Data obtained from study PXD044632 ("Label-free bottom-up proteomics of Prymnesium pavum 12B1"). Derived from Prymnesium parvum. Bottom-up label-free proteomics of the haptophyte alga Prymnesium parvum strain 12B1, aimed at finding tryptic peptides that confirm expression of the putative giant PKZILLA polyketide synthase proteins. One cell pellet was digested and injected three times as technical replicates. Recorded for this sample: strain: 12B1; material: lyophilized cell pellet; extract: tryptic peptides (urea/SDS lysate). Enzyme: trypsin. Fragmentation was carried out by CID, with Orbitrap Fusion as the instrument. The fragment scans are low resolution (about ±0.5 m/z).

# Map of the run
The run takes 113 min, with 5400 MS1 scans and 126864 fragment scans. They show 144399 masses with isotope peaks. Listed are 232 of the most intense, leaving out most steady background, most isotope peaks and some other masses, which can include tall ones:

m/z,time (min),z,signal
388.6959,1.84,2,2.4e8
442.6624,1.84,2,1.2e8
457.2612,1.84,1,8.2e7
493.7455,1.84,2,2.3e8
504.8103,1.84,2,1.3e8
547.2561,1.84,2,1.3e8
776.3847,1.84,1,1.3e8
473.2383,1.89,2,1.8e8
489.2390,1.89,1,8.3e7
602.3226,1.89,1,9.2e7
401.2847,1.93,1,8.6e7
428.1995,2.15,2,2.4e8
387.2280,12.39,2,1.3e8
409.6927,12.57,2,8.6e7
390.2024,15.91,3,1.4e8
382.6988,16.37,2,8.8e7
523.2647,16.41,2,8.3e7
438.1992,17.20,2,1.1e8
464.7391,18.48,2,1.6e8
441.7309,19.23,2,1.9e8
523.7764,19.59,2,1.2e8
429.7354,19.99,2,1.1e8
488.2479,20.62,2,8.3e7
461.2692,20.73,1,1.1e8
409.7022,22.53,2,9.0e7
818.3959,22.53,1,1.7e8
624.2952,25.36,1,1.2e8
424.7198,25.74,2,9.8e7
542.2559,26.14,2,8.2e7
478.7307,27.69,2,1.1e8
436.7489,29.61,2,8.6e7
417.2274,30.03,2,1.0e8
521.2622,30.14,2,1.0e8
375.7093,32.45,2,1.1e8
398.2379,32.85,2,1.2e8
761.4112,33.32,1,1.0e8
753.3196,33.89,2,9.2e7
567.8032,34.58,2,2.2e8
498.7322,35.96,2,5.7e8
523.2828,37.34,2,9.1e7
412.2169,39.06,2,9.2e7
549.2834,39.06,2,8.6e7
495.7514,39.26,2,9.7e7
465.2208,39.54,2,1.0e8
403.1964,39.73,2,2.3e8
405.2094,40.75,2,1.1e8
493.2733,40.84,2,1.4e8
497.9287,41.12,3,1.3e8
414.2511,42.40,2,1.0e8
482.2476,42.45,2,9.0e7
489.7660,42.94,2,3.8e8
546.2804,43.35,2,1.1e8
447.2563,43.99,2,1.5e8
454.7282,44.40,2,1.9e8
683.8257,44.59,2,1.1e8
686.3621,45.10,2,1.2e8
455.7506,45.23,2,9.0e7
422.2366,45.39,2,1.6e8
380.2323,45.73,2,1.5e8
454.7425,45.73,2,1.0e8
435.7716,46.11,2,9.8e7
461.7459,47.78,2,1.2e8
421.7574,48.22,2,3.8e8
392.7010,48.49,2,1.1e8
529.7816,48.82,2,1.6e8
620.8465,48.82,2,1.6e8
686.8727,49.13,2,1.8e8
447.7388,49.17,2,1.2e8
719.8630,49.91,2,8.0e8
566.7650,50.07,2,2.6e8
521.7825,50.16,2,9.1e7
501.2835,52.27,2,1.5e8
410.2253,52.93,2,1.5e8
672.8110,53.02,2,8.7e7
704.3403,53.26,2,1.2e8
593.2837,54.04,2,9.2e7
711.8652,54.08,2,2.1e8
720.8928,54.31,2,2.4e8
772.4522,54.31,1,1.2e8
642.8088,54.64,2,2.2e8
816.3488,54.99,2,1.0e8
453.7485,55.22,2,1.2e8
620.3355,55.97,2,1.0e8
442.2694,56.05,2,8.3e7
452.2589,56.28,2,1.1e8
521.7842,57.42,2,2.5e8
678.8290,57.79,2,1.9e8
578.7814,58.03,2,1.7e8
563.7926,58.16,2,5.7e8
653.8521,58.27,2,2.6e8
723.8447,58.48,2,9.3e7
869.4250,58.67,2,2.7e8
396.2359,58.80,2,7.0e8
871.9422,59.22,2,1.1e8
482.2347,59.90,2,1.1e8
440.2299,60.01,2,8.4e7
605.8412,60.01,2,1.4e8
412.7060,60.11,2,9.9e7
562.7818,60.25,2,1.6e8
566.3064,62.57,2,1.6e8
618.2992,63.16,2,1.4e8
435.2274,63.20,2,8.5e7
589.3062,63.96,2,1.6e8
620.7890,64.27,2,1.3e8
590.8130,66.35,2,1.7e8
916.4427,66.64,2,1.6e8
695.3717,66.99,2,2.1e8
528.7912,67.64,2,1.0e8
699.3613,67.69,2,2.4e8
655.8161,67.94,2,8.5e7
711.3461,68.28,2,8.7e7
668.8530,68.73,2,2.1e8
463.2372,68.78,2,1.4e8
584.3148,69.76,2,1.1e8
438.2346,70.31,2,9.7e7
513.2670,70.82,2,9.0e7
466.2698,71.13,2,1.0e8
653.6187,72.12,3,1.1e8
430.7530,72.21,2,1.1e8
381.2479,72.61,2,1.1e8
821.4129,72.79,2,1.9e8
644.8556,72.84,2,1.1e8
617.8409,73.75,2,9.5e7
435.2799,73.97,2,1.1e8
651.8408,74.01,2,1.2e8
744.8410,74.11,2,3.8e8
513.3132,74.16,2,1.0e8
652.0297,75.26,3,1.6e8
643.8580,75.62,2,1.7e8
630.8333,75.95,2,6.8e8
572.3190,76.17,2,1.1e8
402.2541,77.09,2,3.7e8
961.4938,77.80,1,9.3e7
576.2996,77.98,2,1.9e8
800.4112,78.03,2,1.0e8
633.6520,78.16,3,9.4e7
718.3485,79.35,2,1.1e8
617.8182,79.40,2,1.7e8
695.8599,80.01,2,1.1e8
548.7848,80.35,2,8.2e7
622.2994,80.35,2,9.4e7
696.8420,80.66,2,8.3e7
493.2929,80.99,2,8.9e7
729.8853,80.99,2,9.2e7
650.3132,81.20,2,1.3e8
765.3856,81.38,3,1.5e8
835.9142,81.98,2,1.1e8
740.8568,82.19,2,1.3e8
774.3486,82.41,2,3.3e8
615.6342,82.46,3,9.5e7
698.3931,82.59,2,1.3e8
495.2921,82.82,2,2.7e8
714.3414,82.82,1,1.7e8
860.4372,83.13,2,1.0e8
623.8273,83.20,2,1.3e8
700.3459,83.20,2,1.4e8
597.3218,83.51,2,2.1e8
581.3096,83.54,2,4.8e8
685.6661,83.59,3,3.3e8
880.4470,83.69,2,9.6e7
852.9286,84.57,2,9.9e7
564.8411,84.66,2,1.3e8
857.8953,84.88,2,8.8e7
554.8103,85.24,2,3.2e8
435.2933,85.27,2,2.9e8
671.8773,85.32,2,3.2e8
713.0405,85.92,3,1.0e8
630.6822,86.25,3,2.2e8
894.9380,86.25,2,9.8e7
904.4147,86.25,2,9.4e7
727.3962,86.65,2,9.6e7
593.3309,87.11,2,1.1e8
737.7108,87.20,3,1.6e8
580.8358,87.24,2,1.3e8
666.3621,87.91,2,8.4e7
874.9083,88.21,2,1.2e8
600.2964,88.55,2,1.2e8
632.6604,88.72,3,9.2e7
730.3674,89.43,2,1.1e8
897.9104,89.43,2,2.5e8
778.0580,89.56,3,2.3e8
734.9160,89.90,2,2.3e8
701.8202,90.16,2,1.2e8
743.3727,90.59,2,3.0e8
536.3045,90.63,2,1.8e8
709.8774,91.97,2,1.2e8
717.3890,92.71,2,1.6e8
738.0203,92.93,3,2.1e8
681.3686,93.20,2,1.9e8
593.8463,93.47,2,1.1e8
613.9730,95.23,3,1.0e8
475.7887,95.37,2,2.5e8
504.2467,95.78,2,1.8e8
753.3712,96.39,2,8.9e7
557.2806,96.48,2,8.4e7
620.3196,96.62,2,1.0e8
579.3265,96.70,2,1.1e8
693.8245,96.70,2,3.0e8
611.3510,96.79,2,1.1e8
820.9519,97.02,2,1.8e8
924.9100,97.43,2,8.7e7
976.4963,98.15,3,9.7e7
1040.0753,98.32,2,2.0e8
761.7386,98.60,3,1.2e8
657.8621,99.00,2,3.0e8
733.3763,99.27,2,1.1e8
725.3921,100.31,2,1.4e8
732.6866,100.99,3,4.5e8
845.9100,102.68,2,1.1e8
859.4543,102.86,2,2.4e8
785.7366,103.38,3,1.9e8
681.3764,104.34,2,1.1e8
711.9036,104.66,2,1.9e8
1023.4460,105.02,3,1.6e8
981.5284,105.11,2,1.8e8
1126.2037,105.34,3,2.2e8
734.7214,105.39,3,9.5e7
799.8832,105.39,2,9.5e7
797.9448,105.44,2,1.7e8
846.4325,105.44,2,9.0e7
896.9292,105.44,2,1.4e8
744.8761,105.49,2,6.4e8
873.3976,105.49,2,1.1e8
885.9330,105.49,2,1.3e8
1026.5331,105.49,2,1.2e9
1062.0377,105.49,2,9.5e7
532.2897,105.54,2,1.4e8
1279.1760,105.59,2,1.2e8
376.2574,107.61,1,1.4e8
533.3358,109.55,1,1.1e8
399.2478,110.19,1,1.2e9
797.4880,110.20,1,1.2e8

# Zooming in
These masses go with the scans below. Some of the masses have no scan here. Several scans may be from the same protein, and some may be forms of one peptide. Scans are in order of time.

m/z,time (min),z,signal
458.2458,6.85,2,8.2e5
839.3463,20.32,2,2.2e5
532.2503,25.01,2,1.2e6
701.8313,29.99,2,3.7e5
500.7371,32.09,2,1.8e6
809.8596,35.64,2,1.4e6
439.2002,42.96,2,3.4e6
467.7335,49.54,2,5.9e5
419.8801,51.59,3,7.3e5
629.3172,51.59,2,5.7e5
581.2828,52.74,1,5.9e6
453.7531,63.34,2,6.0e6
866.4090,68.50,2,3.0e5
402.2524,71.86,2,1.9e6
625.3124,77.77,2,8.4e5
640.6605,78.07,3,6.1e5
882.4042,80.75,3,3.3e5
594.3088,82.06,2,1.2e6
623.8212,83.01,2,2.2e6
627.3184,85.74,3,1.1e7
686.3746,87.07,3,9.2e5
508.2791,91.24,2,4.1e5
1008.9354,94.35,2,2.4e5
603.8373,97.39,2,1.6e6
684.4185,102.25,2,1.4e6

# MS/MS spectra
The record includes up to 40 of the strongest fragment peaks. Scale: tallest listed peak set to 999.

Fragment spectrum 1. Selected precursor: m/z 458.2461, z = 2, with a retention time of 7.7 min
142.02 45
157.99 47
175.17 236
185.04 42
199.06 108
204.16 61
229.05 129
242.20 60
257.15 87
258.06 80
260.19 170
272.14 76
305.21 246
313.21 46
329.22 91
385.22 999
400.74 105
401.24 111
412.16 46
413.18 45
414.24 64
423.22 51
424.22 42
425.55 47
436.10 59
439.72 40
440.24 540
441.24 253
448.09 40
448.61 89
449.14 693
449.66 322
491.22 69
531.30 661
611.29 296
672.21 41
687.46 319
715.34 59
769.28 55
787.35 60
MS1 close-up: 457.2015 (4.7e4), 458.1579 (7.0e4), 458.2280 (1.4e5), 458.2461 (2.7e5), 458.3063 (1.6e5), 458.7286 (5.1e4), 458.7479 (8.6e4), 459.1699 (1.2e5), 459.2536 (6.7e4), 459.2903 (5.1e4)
Top candidate: RLDPETGK - very likely
Source protein: Adenylate kinase (AB1Y20_001251, A0AB34KAV7)
Fragment ions: {"y2": 204.16, "a2": 242.20, "y5-H2O++": 257.15, "y3": 305.21, "b3": 385.22, "precursor-H2O++": 449.14, "y5": 531.30, "b5": 611.29, "b7": 769.28}

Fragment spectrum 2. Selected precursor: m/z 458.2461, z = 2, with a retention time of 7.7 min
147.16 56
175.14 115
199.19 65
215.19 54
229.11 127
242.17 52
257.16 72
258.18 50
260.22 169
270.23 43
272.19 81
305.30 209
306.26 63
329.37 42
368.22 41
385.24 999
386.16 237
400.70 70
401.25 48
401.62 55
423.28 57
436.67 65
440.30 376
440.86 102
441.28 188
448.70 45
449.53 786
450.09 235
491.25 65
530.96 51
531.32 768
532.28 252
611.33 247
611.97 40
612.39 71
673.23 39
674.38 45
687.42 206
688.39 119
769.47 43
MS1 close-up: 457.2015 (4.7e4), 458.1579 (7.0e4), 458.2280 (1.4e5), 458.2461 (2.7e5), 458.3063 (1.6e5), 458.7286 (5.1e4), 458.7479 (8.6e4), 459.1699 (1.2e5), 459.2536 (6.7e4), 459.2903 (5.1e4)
The same precursor as scan 1 and at about the same time. Shared peaks include that scan's b3, b5, b7, y3 and y5.
Top candidate: RLDPETGK - very likely
Source protein: Adenylate kinase (AB1Y20_001251, A0AB34KAV7)
Fragment ions: {"y1": 147.16, "a2": 242.17, "b2": 270.23, "y3": 305.30, "b3-NH3": 368.22, "b3": 385.24, "b3 iso1": 386.16, "precursor-H2O++": 449.53, "precursor-NH3++": 450.09, "y5": 531.32, "y5 iso1": 532.28, "b5": 611.33, "b7": 769.47}

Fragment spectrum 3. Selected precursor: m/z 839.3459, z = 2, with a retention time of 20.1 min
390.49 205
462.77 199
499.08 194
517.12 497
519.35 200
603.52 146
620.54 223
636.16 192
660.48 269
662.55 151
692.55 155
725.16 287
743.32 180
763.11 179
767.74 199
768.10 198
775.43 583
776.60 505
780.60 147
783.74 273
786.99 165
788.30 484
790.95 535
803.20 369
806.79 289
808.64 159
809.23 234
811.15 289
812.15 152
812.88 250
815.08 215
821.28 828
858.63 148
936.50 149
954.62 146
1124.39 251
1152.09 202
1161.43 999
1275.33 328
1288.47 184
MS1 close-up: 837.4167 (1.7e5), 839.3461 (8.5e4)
Top candidate: DTDANPQDNSTEGTGR - very likely
Source protein: CMP/dCMP-type deaminase domain-containing protein (AB1Y20_009326, A0AB34K1A4)
Fragment ions: {"b5-H2O": 499.08, "b5": 517.12, "y5": 519.35, "b7-NH3": 725.16, "y8": 821.28, "y9": 936.50, "y11": 1161.43, "y12": 1275.33, "b12": 1288.47}

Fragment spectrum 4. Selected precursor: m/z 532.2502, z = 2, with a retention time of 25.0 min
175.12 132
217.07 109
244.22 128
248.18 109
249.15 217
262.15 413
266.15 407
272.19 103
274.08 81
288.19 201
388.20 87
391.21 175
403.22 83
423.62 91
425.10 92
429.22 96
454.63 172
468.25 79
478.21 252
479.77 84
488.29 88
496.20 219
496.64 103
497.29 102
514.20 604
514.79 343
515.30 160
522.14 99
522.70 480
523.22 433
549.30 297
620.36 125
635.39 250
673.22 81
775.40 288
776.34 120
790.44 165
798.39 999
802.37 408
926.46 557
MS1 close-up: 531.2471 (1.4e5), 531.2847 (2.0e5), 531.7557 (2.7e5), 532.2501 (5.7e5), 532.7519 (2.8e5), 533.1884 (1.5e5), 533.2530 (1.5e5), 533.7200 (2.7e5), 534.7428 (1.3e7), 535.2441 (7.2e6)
Top candidate: HQYIMESR - near certain
Source protein: Uncharacterized protein (AB1Y20_011128, A0AB34ILZ4)
Fragment ions: {"y1": 175.12, "y2-H2O": 244.22, "b2-H2O": 248.18, "b2-NH3": 249.15, "y2": 262.15, "b2": 266.15, "y3": 391.21, "b3": 429.22, "y4": 522.14, "precursor-H2O++": 523.22, "y5": 635.39, "b5": 673.22, "y6": 798.39, "b6": 802.37, "y7": 926.46}

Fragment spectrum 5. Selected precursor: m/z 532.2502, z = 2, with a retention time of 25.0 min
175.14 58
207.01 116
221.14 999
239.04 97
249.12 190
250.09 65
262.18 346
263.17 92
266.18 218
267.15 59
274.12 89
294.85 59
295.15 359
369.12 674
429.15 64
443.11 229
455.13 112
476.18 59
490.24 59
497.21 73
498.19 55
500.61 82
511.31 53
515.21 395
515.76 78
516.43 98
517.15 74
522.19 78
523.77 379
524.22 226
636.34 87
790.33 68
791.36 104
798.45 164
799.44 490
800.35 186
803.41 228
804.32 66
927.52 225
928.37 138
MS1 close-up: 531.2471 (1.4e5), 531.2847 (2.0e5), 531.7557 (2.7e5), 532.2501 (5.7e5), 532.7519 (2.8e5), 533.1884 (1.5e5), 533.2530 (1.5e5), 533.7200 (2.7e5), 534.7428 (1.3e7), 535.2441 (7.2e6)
The same precursor as scan 4 and at about the same time. Shared peaks include that scan's b2, b3, y1, y2, y4 and y6.
Top candidate: HQYIMESR - near certain
Source protein: Uncharacterized protein (AB1Y20_011128, A0AB34ILZ4)
Fragment ions: {"y1": 175.14, "b2-NH3": 249.12, "y2": 262.18, "b2": 266.18, "b3": 429.15, "y4": 522.19, "y6": 798.45}

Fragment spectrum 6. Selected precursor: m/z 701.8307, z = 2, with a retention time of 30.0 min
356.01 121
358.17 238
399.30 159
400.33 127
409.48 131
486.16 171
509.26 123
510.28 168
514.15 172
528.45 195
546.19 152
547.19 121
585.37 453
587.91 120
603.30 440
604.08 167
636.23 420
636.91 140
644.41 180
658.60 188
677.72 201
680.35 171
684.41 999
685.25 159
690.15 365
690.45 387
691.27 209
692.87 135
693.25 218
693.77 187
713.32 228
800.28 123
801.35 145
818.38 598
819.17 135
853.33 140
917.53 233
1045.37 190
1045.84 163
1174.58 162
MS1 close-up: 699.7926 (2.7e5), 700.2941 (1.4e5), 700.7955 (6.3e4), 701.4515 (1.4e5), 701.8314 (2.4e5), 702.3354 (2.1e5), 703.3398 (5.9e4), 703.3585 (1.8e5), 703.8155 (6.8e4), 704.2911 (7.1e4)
Top candidate: MPEQVQSGPSTGGK - near certain
Source protein: FHA domain-containing protein (AB1Y20_002213, A0AB34J8A5)
Fragment ions: {"b3": 358.17, "b4": 486.16, "y6": 546.19, "b5": 585.37, "y12++": 587.91, "y7": 603.30, "y13++": 636.23, "y8": 690.45, "y8 iso1": 691.27, "precursor-H2O++": 692.87, "b6": 713.32, "b7": 800.28, "y9-NH3": 801.35, "y9": 818.38, "y10": 917.53, "y12": 1174.58}

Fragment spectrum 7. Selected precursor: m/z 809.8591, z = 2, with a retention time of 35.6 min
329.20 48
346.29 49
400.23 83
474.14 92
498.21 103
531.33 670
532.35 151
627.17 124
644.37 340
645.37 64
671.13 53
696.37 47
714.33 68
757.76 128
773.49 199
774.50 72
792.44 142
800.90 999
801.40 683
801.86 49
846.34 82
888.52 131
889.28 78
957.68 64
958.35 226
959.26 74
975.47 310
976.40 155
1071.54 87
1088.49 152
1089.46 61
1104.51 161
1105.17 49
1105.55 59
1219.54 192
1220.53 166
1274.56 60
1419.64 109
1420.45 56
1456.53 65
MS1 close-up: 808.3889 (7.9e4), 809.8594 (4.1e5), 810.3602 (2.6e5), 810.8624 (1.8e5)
Top candidate: QAAEDESDELGQQAK - near certain
Source protein: Adenylate kinase (AB1Y20_001251, A0AB34KAV7)
Fragment ions: {"y3-NH3": 329.20, "y3": 346.29, "b4": 400.23, "y4": 474.14, "b5-NH3": 498.21, "y5": 531.33, "y5 iso1": 532.35, "b6-NH3": 627.17, "y6": 644.37, "y6 iso1": 645.37, "b7-NH3": 714.33, "y7": 773.49, "y7 iso1": 774.50, "precursor-H2O++": 800.90, "b8": 846.34, "y8": 888.52, "b9-NH3": 958.35, "b9-NH3 iso1": 959.26, "y9": 975.47, "y9 iso1": 976.40, "b10-NH3": 1071.54, "b10": 1088.49, "b10 iso1": 1089.46, "y10": 1104.51, "y11": 1219.54, "y11 iso1": 1220.53, "y13": 1419.64, "y13 iso1": 1420.45}

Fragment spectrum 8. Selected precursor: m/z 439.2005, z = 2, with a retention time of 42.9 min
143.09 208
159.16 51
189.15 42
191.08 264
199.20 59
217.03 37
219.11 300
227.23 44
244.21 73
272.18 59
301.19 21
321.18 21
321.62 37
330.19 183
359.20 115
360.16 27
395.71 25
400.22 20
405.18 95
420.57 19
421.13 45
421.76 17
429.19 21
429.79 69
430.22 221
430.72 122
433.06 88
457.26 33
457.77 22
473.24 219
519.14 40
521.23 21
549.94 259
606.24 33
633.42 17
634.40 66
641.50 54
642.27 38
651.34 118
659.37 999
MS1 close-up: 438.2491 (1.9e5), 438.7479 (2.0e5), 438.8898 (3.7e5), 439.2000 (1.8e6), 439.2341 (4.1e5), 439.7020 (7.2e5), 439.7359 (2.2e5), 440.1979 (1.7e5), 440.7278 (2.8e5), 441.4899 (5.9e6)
Top candidate: SMWNSPR - near certain
Source protein: Uncharacterized protein (AB1Y20_011128, A0AB34ILZ4)
Fragment ions: {"imm. W": 159.16, "a2": 191.08, "b2": 219.11, "y2": 272.18, "y5++": 330.19, "y3": 359.20, "y3 iso1": 360.16, "y6++": 395.71, "b3": 405.18, "precursor-H2O++": 430.22, "y4": 473.24, "b4": 519.14, "b5": 606.24, "y5": 659.37}

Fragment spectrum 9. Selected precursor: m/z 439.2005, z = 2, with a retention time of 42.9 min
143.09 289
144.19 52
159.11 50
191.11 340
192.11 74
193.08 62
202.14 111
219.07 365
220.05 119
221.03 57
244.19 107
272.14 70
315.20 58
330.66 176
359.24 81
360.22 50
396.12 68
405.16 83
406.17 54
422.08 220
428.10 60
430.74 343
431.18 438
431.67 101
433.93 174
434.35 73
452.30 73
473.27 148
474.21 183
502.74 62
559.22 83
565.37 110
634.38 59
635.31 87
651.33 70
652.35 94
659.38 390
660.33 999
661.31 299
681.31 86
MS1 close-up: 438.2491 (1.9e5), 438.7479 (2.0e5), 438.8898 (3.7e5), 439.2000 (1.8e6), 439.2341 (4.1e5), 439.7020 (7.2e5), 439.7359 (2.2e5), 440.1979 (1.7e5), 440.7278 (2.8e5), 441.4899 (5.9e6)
Same precursor as scan 8 and at about the same time. Recurring here: scan 8's b2, b3, y2, y3, y4, y5 and y5++.
Top candidate: SMWNSPR - near certain
Source protein: Uncharacterized protein (AB1Y20_011128, A0AB34ILZ4)
Fragment ions: {"imm. W": 159.11, "a2": 191.11, "b2": 219.07, "y2": 272.14, "y5++": 330.66, "y3": 359.24, "b3": 405.16, "precursor-NH3++": 431.18, "y4": 473.27, "y5": 659.38}

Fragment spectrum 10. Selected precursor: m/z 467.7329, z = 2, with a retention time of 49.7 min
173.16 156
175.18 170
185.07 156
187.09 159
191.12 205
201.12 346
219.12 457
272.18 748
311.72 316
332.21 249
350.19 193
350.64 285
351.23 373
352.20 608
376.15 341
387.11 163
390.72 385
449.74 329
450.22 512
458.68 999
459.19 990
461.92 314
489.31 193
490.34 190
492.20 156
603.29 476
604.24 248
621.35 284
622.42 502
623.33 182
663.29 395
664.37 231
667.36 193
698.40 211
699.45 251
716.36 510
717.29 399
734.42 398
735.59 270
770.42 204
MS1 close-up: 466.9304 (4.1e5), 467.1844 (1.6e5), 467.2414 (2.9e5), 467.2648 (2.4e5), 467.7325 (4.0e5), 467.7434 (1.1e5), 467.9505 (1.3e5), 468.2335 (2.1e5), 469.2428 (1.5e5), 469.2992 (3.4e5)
Top candidate: AFLSEDPR - near certain
Source protein: FHA domain-containing protein (AB1Y20_002213, A0AB34J8A5)
Fragment ions: {"y1": 175.18, "a2": 191.12, "b2-H2O": 201.12, "b2": 219.12, "y2": 272.18, "b3": 332.21, "y3": 387.11, "precursor-H2O++": 458.68, "y5": 603.29, "y5 iso1": 604.24, "b6": 663.29, "y6-H2O": 698.40, "y6": 716.36}

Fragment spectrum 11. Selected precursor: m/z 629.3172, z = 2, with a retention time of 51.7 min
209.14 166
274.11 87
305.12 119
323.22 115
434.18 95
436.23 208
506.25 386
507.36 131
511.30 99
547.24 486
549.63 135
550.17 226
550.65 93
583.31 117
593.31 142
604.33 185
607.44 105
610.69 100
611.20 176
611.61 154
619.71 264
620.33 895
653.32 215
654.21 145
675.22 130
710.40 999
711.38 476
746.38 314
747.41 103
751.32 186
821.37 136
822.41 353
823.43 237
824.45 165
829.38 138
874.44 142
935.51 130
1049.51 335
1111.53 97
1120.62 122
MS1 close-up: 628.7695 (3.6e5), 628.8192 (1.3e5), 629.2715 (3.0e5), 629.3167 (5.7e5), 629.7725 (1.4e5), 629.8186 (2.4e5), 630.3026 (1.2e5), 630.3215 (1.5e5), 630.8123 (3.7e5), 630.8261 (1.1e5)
Top candidate: HANIFAGGSLDR - near certain
Source protein: Uncharacterized protein (AB1Y20_011128, A0AB34ILZ4)
Fragment ions: {"b2": 209.14, "b3-H2O": 305.12, "b3": 323.22, "b4": 436.23, "y5": 547.24, "b5": 583.31, "y6": 604.33, "precursor-H2O++": 620.33, "y7": 675.22, "b8-NH3": 751.32, "y8": 822.41, "y8 iso1": 823.43, "y9": 935.51, "y10": 1049.51, "y11": 1120.62}

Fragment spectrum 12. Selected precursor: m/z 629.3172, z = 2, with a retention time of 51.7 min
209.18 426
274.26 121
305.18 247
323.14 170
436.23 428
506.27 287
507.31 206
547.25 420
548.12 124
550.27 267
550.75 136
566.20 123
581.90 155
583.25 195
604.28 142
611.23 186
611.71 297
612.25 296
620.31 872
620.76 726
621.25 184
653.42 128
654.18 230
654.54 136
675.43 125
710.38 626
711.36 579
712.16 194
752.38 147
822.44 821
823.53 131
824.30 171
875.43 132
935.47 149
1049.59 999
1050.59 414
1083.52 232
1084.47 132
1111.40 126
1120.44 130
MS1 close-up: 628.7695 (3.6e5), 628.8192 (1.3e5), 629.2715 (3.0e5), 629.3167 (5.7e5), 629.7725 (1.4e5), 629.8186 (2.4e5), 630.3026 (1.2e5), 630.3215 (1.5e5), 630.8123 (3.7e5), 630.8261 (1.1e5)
The same precursor as scan 11 and at about the same time. The peaks in common include scan 11's b5, y5, y6, y7, y8, y9, y10 and y11.
Top candidate: HANIFAGGSLDR - near certain
Source protein: Uncharacterized protein (AB1Y20_011128, A0AB34ILZ4)
Fragment ions: {"b2": 209.18, "b3-H2O": 305.18, "b3": 323.14, "b4": 436.23, "y5": 547.25, "y5 iso1": 548.12, "b5-NH3": 566.20, "b5": 583.25, "y6": 604.28, "precursor-H2O++": 620.31, "b6": 654.18, "y7": 675.43, "y8": 822.44, "y8 iso1": 823.53, "y9": 935.47, "y10": 1049.59, "y10 iso1": 1050.59, "b11": 1083.52, "b11 iso1": 1084.47, "y11": 1120.44}

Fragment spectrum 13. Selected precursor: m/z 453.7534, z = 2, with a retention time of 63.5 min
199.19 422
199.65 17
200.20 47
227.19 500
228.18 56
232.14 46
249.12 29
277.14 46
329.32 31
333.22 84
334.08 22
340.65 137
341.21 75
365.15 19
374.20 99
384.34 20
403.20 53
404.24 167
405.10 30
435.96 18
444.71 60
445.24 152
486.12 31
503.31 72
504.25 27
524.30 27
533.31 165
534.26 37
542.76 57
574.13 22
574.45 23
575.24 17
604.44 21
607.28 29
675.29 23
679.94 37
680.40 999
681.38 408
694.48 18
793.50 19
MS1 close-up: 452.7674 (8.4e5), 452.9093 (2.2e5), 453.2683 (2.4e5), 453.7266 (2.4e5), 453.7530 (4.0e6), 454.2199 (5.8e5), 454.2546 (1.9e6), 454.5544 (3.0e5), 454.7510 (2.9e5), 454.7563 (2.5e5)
Top candidate: LLFEATGR - near certain
Source protein: MHD domain-containing protein (AB1Y20_005811, A0AB34J213)
Fragment ions: {"a2": 199.19, "b2": 227.19, "y2": 232.14, "y3": 333.22, "y6++": 340.65, "b3": 374.20, "y4": 404.24, "y4 iso1": 405.10, "b4": 503.31, "b4 iso1": 504.25, "y5": 533.31, "y5 iso1": 534.26, "b5": 574.45, "b6": 675.29, "y6": 680.40, "y6 iso1": 681.38}

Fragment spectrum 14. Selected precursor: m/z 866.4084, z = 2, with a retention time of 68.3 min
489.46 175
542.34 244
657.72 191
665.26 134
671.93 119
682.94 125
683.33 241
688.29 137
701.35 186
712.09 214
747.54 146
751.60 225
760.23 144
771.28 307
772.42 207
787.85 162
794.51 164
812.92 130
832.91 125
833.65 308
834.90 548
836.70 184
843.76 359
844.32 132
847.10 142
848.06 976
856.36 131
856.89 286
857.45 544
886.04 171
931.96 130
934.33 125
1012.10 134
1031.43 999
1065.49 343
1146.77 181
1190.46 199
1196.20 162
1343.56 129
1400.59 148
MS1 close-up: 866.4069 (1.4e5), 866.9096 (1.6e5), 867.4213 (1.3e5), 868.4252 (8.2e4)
Top candidate: STGSGPVDPYNDPLANK - near certain
Source protein: PH domain-containing protein (AB1Y20_003211, A0AB34JA59)
Fragment ions: {"y5": 542.34, "y12++": 671.93, "b8-H2O": 683.33, "b8": 701.35, "y7": 771.28, "precursor-H2O++": 857.45, "y8": 934.33, "y9": 1031.43, "y10": 1146.77, "b12": 1190.46, "b14": 1400.59}

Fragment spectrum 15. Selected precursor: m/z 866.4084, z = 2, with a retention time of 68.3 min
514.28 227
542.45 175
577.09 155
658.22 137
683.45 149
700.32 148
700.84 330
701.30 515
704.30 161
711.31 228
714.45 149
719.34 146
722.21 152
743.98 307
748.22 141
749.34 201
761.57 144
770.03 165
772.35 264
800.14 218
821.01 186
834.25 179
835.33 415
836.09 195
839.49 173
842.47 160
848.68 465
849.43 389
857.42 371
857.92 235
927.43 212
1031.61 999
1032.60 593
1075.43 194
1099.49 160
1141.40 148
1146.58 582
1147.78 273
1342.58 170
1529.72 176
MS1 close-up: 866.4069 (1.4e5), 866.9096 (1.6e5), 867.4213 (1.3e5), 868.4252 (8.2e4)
Same precursor as scan 14 and at about the same time. Recurring here: that scan's b8, y5, y9 and y10.
Top candidate: STGSGPVDPYNDPLANK - near certain
Source protein: PH domain-containing protein (AB1Y20_003211, A0AB34JA59)
Fragment ions: {"y5": 542.45, "b8-H2O": 683.45, "y13++": 700.84, "b8": 701.30, "y14++": 743.98, "y15++": 772.35, "precursor-H2O++": 857.42, "y9": 1031.61, "y9 iso1": 1032.60, "b11": 1075.43, "y10": 1146.58, "y12": 1342.58}

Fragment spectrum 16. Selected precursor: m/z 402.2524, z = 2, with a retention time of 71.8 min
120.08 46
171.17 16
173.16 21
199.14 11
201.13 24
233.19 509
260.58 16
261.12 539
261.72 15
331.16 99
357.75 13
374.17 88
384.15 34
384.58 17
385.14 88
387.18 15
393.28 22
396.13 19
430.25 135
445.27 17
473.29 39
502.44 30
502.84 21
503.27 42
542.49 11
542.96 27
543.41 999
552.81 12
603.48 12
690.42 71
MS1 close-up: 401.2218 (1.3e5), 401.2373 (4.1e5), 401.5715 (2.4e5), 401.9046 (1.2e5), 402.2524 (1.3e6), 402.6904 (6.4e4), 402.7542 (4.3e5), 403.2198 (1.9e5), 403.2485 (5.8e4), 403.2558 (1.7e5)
Top candidate: LFLVPSK - near certain
Source protein: Adenylate kinase (AB1Y20_001251, A0AB34KAV7)
Fragment ions: {"imm. F": 120.08, "a2": 233.19, "b2": 261.12, "y3": 331.16, "b3": 374.17, "precursor-H2O++": 393.28, "y4": 430.25, "b4": 473.29, "y5": 543.41, "y6": 690.42}

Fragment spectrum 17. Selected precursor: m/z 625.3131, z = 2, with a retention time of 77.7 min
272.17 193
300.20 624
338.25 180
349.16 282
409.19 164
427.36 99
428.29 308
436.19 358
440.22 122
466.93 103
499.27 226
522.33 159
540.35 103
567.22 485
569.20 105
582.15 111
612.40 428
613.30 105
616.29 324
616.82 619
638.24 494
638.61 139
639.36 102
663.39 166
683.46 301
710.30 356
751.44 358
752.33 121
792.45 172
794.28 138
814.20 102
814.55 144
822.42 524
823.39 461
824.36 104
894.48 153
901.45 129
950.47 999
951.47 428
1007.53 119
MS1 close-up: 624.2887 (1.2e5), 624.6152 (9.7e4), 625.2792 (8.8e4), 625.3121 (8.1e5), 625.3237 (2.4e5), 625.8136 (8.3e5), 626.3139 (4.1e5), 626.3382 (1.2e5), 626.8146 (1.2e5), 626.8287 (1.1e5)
Top candidate: IWQALAMSDSK - near certain
Source protein: Adenylate kinase (AB1Y20_001251, A0AB34KAV7)
Fragment ions: {"a2": 272.17, "b2": 300.20, "y3": 349.16, "b3": 428.29, "y4": 436.19, "y9-H2O++": 466.93, "b4": 499.27, "y5": 567.22, "b5": 612.40, "b5 iso1": 613.30, "precursor-H2O++": 616.29, "y6": 638.24, "b6": 683.46, "y7": 751.44, "y7 iso1": 752.33, "b7": 814.55, "y8": 822.42, "b8": 901.45, "y9": 950.47, "y9 iso1": 951.47}

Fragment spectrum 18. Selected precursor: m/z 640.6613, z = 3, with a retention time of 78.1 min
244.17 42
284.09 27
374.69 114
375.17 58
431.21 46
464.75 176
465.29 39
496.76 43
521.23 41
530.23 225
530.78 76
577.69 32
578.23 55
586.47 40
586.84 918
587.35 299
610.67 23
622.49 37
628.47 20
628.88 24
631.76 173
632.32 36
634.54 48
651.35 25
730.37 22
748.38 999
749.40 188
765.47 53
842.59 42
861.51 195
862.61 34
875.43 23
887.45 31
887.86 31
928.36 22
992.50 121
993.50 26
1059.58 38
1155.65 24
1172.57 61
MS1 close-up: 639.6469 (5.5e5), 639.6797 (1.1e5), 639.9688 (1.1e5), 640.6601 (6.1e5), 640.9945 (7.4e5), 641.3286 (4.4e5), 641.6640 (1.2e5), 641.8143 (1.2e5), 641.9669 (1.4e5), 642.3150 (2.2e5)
Top candidate: TGRPAGPGAYMLPNGSFVK - very likely
Source protein: Adenylate kinase (AB1Y20_001251, A0AB34KAV7)
Fragment ions: {"y8++": 431.21, "b10++": 464.75, "y9++": 496.76, "b11-H2O++": 521.23, "b11++": 530.23, "b12++": 586.84, "y6": 651.35, "y7-H2O": 730.37, "y7": 748.38, "y7 iso1": 749.40, "b9": 765.47, "y8": 861.51, "y8 iso1": 862.61, "b18++": 887.45, "b10": 928.36, "y9": 992.50, "y9 iso1": 993.50, "b11": 1059.58, "y10": 1155.65, "b12": 1172.57}

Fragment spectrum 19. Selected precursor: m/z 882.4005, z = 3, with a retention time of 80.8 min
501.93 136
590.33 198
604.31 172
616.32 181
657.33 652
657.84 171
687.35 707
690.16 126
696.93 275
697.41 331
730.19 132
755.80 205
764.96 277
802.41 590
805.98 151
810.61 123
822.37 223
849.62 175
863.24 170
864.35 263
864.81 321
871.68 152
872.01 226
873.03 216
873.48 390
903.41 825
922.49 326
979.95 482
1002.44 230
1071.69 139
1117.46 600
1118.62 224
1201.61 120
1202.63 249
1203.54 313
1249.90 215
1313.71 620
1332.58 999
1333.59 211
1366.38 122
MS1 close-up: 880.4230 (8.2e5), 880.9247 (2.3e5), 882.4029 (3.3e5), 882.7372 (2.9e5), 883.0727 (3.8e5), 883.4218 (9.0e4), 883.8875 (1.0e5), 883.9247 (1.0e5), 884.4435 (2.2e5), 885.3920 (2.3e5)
Top candidate: SKAEAELEDTEEPVDVTDPEWQK - very likely
Source protein: Adenylate kinase (AB1Y20_001251, A0AB34KAV7)
Fragment ions: {"y8++": 501.93, "y4": 590.33, "b6": 616.32, "y11++": 657.33, "y5": 687.35, "b14++": 764.96, "y6": 802.41, "b15++": 822.37, "b16++": 872.01, "y7": 903.41, "b17++": 922.49, "b18++": 979.95, "y8": 1002.44, "y9": 1117.46, "y9 iso1": 1118.62, "b11": 1203.54, "b22++": 1249.90, "y11": 1313.71, "b12": 1332.58, "b12 iso1": 1333.59}

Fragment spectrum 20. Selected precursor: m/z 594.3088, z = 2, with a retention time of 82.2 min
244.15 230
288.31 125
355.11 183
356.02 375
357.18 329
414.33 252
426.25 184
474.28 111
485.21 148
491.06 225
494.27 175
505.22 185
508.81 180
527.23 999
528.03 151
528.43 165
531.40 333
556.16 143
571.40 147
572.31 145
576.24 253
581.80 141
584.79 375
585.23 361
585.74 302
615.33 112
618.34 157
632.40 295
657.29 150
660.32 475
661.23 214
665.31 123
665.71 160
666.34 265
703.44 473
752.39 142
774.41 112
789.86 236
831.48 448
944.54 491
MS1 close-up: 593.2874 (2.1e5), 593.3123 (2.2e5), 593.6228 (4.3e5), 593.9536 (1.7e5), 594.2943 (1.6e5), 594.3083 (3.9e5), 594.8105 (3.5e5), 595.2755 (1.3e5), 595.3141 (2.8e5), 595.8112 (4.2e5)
Top candidate: NELQATGWLR - near certain
Source protein: Uncharacterized protein (AB1Y20_011128, A0AB34ILZ4)
Fragment ions: {"b2": 244.15, "y2": 288.31, "y3": 474.28, "b4": 485.21, "y4": 531.40, "precursor-H2O++": 585.23, "y5-NH3": 615.33, "y5": 632.40, "b6": 657.29, "y6": 703.44, "y7": 831.48, "y8": 944.54}

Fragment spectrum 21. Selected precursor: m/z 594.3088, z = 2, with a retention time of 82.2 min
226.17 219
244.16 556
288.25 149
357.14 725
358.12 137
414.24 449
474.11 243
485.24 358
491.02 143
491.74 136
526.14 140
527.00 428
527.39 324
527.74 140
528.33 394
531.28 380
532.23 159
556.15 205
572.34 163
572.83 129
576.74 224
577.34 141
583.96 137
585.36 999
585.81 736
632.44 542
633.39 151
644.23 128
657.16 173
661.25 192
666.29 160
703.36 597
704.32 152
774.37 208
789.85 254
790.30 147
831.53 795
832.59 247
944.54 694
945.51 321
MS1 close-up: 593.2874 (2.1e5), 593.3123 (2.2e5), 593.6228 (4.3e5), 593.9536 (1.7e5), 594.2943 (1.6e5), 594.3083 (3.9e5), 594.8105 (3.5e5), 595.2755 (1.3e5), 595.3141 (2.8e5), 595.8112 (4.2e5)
Same precursor as scan 20 and at about the same time. The peaks in common include that scan's b6, y2, y3, y4, y5, y6, y7 and y8.
Top candidate: NELQATGWLR - near certain
Source protein: Uncharacterized protein (AB1Y20_011128, A0AB34ILZ4)
Fragment ions: {"b2-H2O": 226.17, "b2": 244.16, "y2": 288.25, "b3": 357.14, "b3 iso1": 358.12, "y3": 474.11, "b4": 485.24, "y4": 531.28, "y4 iso1": 532.23, "b5": 556.15, "precursor-H2O++": 585.36, "y5": 632.44, "y5 iso1": 633.39, "b6": 657.16, "y6": 703.36, "y6 iso1": 704.32, "y7": 831.53, "y7 iso1": 832.59, "y8": 944.54, "y8 iso1": 945.51}

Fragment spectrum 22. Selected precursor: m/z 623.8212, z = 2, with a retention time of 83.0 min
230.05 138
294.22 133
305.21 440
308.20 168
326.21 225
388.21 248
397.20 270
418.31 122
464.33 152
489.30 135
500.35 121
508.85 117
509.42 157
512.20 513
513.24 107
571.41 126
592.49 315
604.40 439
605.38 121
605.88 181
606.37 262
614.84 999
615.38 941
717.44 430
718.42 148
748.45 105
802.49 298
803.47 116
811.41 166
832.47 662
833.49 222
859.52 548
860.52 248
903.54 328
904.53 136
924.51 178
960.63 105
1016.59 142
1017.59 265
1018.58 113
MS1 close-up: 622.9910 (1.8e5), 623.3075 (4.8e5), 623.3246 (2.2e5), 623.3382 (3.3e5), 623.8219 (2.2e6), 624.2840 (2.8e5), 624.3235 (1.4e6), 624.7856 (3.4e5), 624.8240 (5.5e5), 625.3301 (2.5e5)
Top candidate: NDGTGPLGAGIFK - near certain
Source protein: Uncharacterized protein (AB1Y20_011128, A0AB34ILZ4)
Fragment ions: {"b2": 230.05, "y2": 294.22, "b4": 388.21, "y4": 464.33, "y11++": 509.42, "y6": 592.49, "precursor-H2O++": 614.84, "y8": 802.49, "y8 iso1": 803.47, "y9": 859.52, "y9 iso1": 860.52, "y10": 960.63, "y11": 1017.59, "y11 iso1": 1018.58}

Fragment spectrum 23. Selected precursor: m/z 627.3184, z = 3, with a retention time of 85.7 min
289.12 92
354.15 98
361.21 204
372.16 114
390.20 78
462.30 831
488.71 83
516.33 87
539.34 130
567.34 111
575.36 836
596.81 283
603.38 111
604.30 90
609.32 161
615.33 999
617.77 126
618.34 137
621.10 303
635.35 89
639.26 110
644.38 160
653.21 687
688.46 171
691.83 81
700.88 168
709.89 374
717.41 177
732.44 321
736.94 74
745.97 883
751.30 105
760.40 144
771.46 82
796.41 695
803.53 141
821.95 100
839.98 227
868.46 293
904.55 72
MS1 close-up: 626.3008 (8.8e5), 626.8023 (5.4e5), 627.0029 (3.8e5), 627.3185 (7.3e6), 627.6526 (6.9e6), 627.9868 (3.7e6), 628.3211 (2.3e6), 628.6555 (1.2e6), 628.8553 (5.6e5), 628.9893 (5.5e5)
Top candidate: ARVVMMDTGSVTWASLR - long shot
Source protein: Uncharacterized protein (AB1Y20_023076, A0AB34JFQ5), if the peptide is right
Fragment ions: {"y9++": 488.71, "y10++ or b5-H2O": 539.34, "y11++": 596.81, "b6": 688.46, "b7": 803.53, "b8": 904.55}

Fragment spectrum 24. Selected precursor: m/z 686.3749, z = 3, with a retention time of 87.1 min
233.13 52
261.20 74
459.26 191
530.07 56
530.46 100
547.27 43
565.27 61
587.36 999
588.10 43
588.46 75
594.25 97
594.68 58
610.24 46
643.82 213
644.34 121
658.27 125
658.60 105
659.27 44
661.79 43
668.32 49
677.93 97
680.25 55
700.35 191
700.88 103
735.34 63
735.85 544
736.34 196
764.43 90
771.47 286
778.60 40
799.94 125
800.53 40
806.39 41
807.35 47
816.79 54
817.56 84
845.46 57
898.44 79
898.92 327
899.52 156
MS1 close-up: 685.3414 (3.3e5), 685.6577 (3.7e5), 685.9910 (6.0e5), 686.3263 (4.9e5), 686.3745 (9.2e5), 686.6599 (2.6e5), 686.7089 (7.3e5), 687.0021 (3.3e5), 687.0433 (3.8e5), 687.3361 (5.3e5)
Top candidate: GFC[+57.0215]TVKPIVNAVIAGAPASGK - very likely
Source protein: Adenylate kinase (AB1Y20_001251, A0AB34KAV7)
Fragment ions: {"y5": 459.26, "y6": 530.46, "b5-H2O": 547.27, "b5": 565.27, "y7": 587.36, "b11++": 594.25, "b12++": 643.82, "y8": 658.27, "b13++": 700.35, "b14++": 735.85, "b15++": 764.43, "y9": 771.47, "b16++": 799.94}

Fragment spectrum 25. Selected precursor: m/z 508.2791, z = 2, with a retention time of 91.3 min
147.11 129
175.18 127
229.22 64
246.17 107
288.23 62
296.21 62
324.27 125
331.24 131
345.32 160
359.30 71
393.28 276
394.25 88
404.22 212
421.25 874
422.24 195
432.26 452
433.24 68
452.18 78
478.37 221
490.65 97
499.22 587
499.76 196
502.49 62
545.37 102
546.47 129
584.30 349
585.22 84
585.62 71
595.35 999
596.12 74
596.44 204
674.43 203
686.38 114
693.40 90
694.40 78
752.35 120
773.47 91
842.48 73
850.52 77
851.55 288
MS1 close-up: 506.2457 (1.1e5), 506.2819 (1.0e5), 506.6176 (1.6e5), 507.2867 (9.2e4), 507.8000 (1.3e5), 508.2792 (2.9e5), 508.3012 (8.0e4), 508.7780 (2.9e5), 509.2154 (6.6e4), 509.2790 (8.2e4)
Top candidate: [-17.0265]-QPLVYSGLR - near certain
Source protein: Uncharacterized protein (AB1Y20_011128, A0AB34ILZ4)
Fragment ions: {"y1": 175.18, "y2": 288.23, "y3": 345.32, "a4": 393.28, "b4-NH3 or y7++": 404.22, "b4": 421.25, "b4 iso1": 422.24, "y4": 432.26, "y4 iso1": 433.24, "precursor-H2O++": 499.22, "b5": 584.30, "b5 iso1": 585.22, "y5": 595.35}

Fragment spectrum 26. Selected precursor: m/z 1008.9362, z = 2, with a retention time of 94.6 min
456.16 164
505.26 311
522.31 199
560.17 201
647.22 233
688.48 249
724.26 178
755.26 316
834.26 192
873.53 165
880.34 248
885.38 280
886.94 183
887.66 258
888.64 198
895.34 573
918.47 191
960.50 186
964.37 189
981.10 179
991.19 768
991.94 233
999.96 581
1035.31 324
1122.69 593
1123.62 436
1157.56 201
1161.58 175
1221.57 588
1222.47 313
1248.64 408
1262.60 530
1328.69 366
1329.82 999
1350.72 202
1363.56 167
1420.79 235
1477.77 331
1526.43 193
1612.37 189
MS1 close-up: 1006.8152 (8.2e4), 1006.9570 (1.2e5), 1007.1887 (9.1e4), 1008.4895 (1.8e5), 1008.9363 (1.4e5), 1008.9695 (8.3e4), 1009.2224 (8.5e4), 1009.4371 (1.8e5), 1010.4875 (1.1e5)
Top candidate: VSAFDFEVSDSGESYSYK - very likely
Source protein: Uncharacterized protein (AB1Y20_011128, A0AB34ILZ4)
Fragment ions: {"y4": 560.17, "y5": 647.22, "y15++": 880.34, "b8": 895.34, "b9-H2O": 964.37, "precursor-H2O++": 999.96, "y9": 1035.31, "y11": 1221.57, "y11 iso1": 1222.47}

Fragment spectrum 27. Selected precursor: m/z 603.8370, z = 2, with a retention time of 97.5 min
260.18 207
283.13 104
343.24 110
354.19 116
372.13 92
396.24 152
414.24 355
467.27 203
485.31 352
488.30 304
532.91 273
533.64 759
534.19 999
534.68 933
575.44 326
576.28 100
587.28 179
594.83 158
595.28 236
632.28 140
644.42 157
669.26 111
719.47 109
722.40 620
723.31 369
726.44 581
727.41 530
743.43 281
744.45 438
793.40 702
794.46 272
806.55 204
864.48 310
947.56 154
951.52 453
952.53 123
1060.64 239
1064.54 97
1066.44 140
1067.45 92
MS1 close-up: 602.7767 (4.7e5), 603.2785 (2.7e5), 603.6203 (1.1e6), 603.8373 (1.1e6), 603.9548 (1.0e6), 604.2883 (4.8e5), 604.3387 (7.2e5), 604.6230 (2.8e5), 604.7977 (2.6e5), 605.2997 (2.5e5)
Top candidate: AALSAAFSDIIK - near certain
Source protein: Adenylate kinase (AB1Y20_001251, A0AB34KAV7)
Fragment ions: {"y2": 260.18, "b4": 343.24, "b5-H2O": 396.24, "b5": 414.24, "b6-H2O": 467.27, "b6": 485.31, "y4": 488.30, "y10++": 532.91, "y5": 575.44, "y5 iso1": 576.28, "precursor-H2O++": 594.83, "b7": 632.28, "b8": 719.47, "y6": 722.40, "y6 iso1": 723.31, "y7": 793.40, "y7 iso1": 794.46, "y8": 864.48, "b10": 947.56, "y9": 951.52, "y9 iso1": 952.53, "b11": 1060.64, "y10": 1064.54}

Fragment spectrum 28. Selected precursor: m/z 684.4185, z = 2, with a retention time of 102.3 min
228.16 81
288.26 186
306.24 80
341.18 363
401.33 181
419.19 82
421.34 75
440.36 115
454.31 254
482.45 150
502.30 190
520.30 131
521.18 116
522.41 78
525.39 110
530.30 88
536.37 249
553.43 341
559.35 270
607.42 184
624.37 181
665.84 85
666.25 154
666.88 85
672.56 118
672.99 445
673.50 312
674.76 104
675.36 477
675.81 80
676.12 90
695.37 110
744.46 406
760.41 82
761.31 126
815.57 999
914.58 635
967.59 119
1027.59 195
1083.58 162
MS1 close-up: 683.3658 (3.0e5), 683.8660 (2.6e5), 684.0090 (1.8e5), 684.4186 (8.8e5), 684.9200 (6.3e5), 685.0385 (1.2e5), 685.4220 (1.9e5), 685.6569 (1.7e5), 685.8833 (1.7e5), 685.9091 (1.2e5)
Top candidate: LNLLVAANGTLLR - near certain
Source protein: MHD domain-containing protein (AB1Y20_005811, A0AB34J213)
Fragment ions: {"b2": 228.16, "y2": 288.26, "b3": 341.18, "y3": 401.33, "b4": 454.31, "y4": 502.30, "a5": 525.39, "b5-NH3": 536.37, "b5": 553.43, "y5": 559.35, "b6-NH3": 607.42, "b6": 624.37, "y6": 673.50, "precursor-H2O++": 675.36, "b7": 695.37, "y7": 744.46, "y8": 815.57, "y9": 914.58, "b10": 967.59, "y10": 1027.59}

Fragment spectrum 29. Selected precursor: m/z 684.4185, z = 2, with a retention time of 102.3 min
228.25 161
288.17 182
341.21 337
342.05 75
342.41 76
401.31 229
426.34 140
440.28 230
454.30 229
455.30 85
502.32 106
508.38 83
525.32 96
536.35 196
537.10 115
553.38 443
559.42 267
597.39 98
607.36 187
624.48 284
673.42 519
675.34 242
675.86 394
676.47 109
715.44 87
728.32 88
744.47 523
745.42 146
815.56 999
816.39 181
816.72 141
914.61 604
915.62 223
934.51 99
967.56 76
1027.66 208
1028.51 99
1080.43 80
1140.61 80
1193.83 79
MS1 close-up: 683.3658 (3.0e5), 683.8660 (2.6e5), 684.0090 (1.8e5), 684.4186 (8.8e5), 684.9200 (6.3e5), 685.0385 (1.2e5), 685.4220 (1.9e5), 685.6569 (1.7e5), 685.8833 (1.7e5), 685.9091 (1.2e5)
The same precursor as scan 28 and at about the same time. Shared peaks include that scan's y3, y4, y5, y6, y7, y8, y9 and y10.
Top candidate: LNLLVAANGTLLR - near certain
Source protein: MHD domain-containing protein (AB1Y20_005811, A0AB34J213)
Fragment ions: {"b2": 228.25, "y2": 288.17, "b3": 341.21, "y3": 401.31, "a4": 426.34, "b4": 454.30, "b4 iso1": 455.30, "y4": 502.32, "a5": 525.32, "b5-NH3": 536.35, "b5": 553.38, "y5": 559.42, "b6-NH3": 607.36, "b6": 624.48, "y6": 673.42, "precursor-H2O++": 675.86, "y7": 744.47, "y7 iso1": 745.42, "y8": 815.56, "y8 iso1": 816.39, "y9": 914.61, "y9 iso1": 915.62, "b10": 967.56, "y10": 1027.66, "y10 iso1": 1028.51, "y11": 1140.61, "b12": 1193.83}

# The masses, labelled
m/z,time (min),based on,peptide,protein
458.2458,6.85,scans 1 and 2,RLDPETGK,Adenylate kinase (A0AB34KAV7)
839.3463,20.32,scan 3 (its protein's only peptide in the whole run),DTDANPQDNSTEGTGR,CMP/dCMP-type deaminase domain-containing protein (A0AB34K1A4) (rests on one peptide)
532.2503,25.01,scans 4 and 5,HQYIMESR,Uncharacterized protein (A0AB34ILZ4)
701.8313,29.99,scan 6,MPEQVQSGPSTGGK,FHA domain-containing protein (A0AB34J8A5)
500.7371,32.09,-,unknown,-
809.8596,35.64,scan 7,QAAEDESDELGQQAK,Adenylate kinase (A0AB34KAV7)
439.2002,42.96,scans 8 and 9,SMWNSPR,Uncharacterized protein (A0AB34ILZ4)
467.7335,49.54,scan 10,AFLSEDPR,FHA domain-containing protein (A0AB34J8A5)
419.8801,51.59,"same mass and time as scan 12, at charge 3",HANIFAGGSLDR,Uncharacterized protein (A0AB34ILZ4)
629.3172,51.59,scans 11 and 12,HANIFAGGSLDR,Uncharacterized protein (A0AB34ILZ4)
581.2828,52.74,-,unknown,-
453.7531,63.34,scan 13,LLFEATGR,MHD domain-containing protein (A0AB34J213)
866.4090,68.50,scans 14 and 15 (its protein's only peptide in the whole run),STGSGPVDPYNDPLANK,PH domain-containing protein (A0AB34JA59) (rests on one peptide)
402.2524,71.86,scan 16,LFLVPSK,Adenylate kinase (A0AB34KAV7)
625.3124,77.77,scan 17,IWQALAMSDSK,Adenylate kinase (A0AB34KAV7)
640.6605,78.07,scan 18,TGRPAGPGAYMLPNGSFVK,Adenylate kinase (A0AB34KAV7)
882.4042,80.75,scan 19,SKAEAELEDTEEPVDVTDPEWQK,Adenylate kinase (A0AB34KAV7)
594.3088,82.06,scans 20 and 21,NELQATGWLR,Uncharacterized protein (A0AB34ILZ4)
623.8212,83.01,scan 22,NDGTGPLGAGIFK,Uncharacterized protein (A0AB34ILZ4)
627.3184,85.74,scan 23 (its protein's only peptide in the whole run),ARVVMMDTGSVTWASLR (only a guess),"Uncharacterized protein (A0AB34JFQ5), if the peptide is right (rests on one peptide)"
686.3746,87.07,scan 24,GFC[+57.0215]TVKPIVNAVIAGAPASGK,Adenylate kinase (A0AB34KAV7)
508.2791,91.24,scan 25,[-17.0265]-QPLVYSGLR,Uncharacterized protein (A0AB34ILZ4)
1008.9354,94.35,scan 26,VSAFDFEVSDSGESYSYK,Uncharacterized protein (A0AB34ILZ4)
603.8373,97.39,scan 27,AALSAAFSDIIK,Adenylate kinase (A0AB34KAV7)
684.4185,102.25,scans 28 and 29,LNLLVAANGTLLR,MHD domain-containing protein (A0AB34J213)

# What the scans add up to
- Scans 1, 2, 7, 16, 17, 18, 19, 24 and 27: 8 peptides of Adenylate kinase (AB1Y20_001251, A0AB34KAV7). These scans cover residues 30-40, 103-125, 309-327, 370-390, 414-428, 478-484, 503-510 and 554-565 of its 586 residues.
- Scans 4, 5, 8, 9, 11, 12, 20, 21, 22, 25 and 26: 7 peptides of Uncharacterized protein (AB1Y20_011128, A0AB34ILZ4). These scans cover residues 84-101, 167-179, 289-297, 399-406, 476-494 and 604-613 of its 613 residues.
- Scans 6 and 10: 2 peptides of FHA domain-containing protein (AB1Y20_002213, A0AB34J8A5). These scans cover residues 858-871 and 900-907 of its 959 residues.
- Scans 13, 28 and 29: 2 peptides of MHD domain-containing protein (AB1Y20_005811, A0AB34J213). These scans cover residues 176-188 and 215-222 of its 428 residues.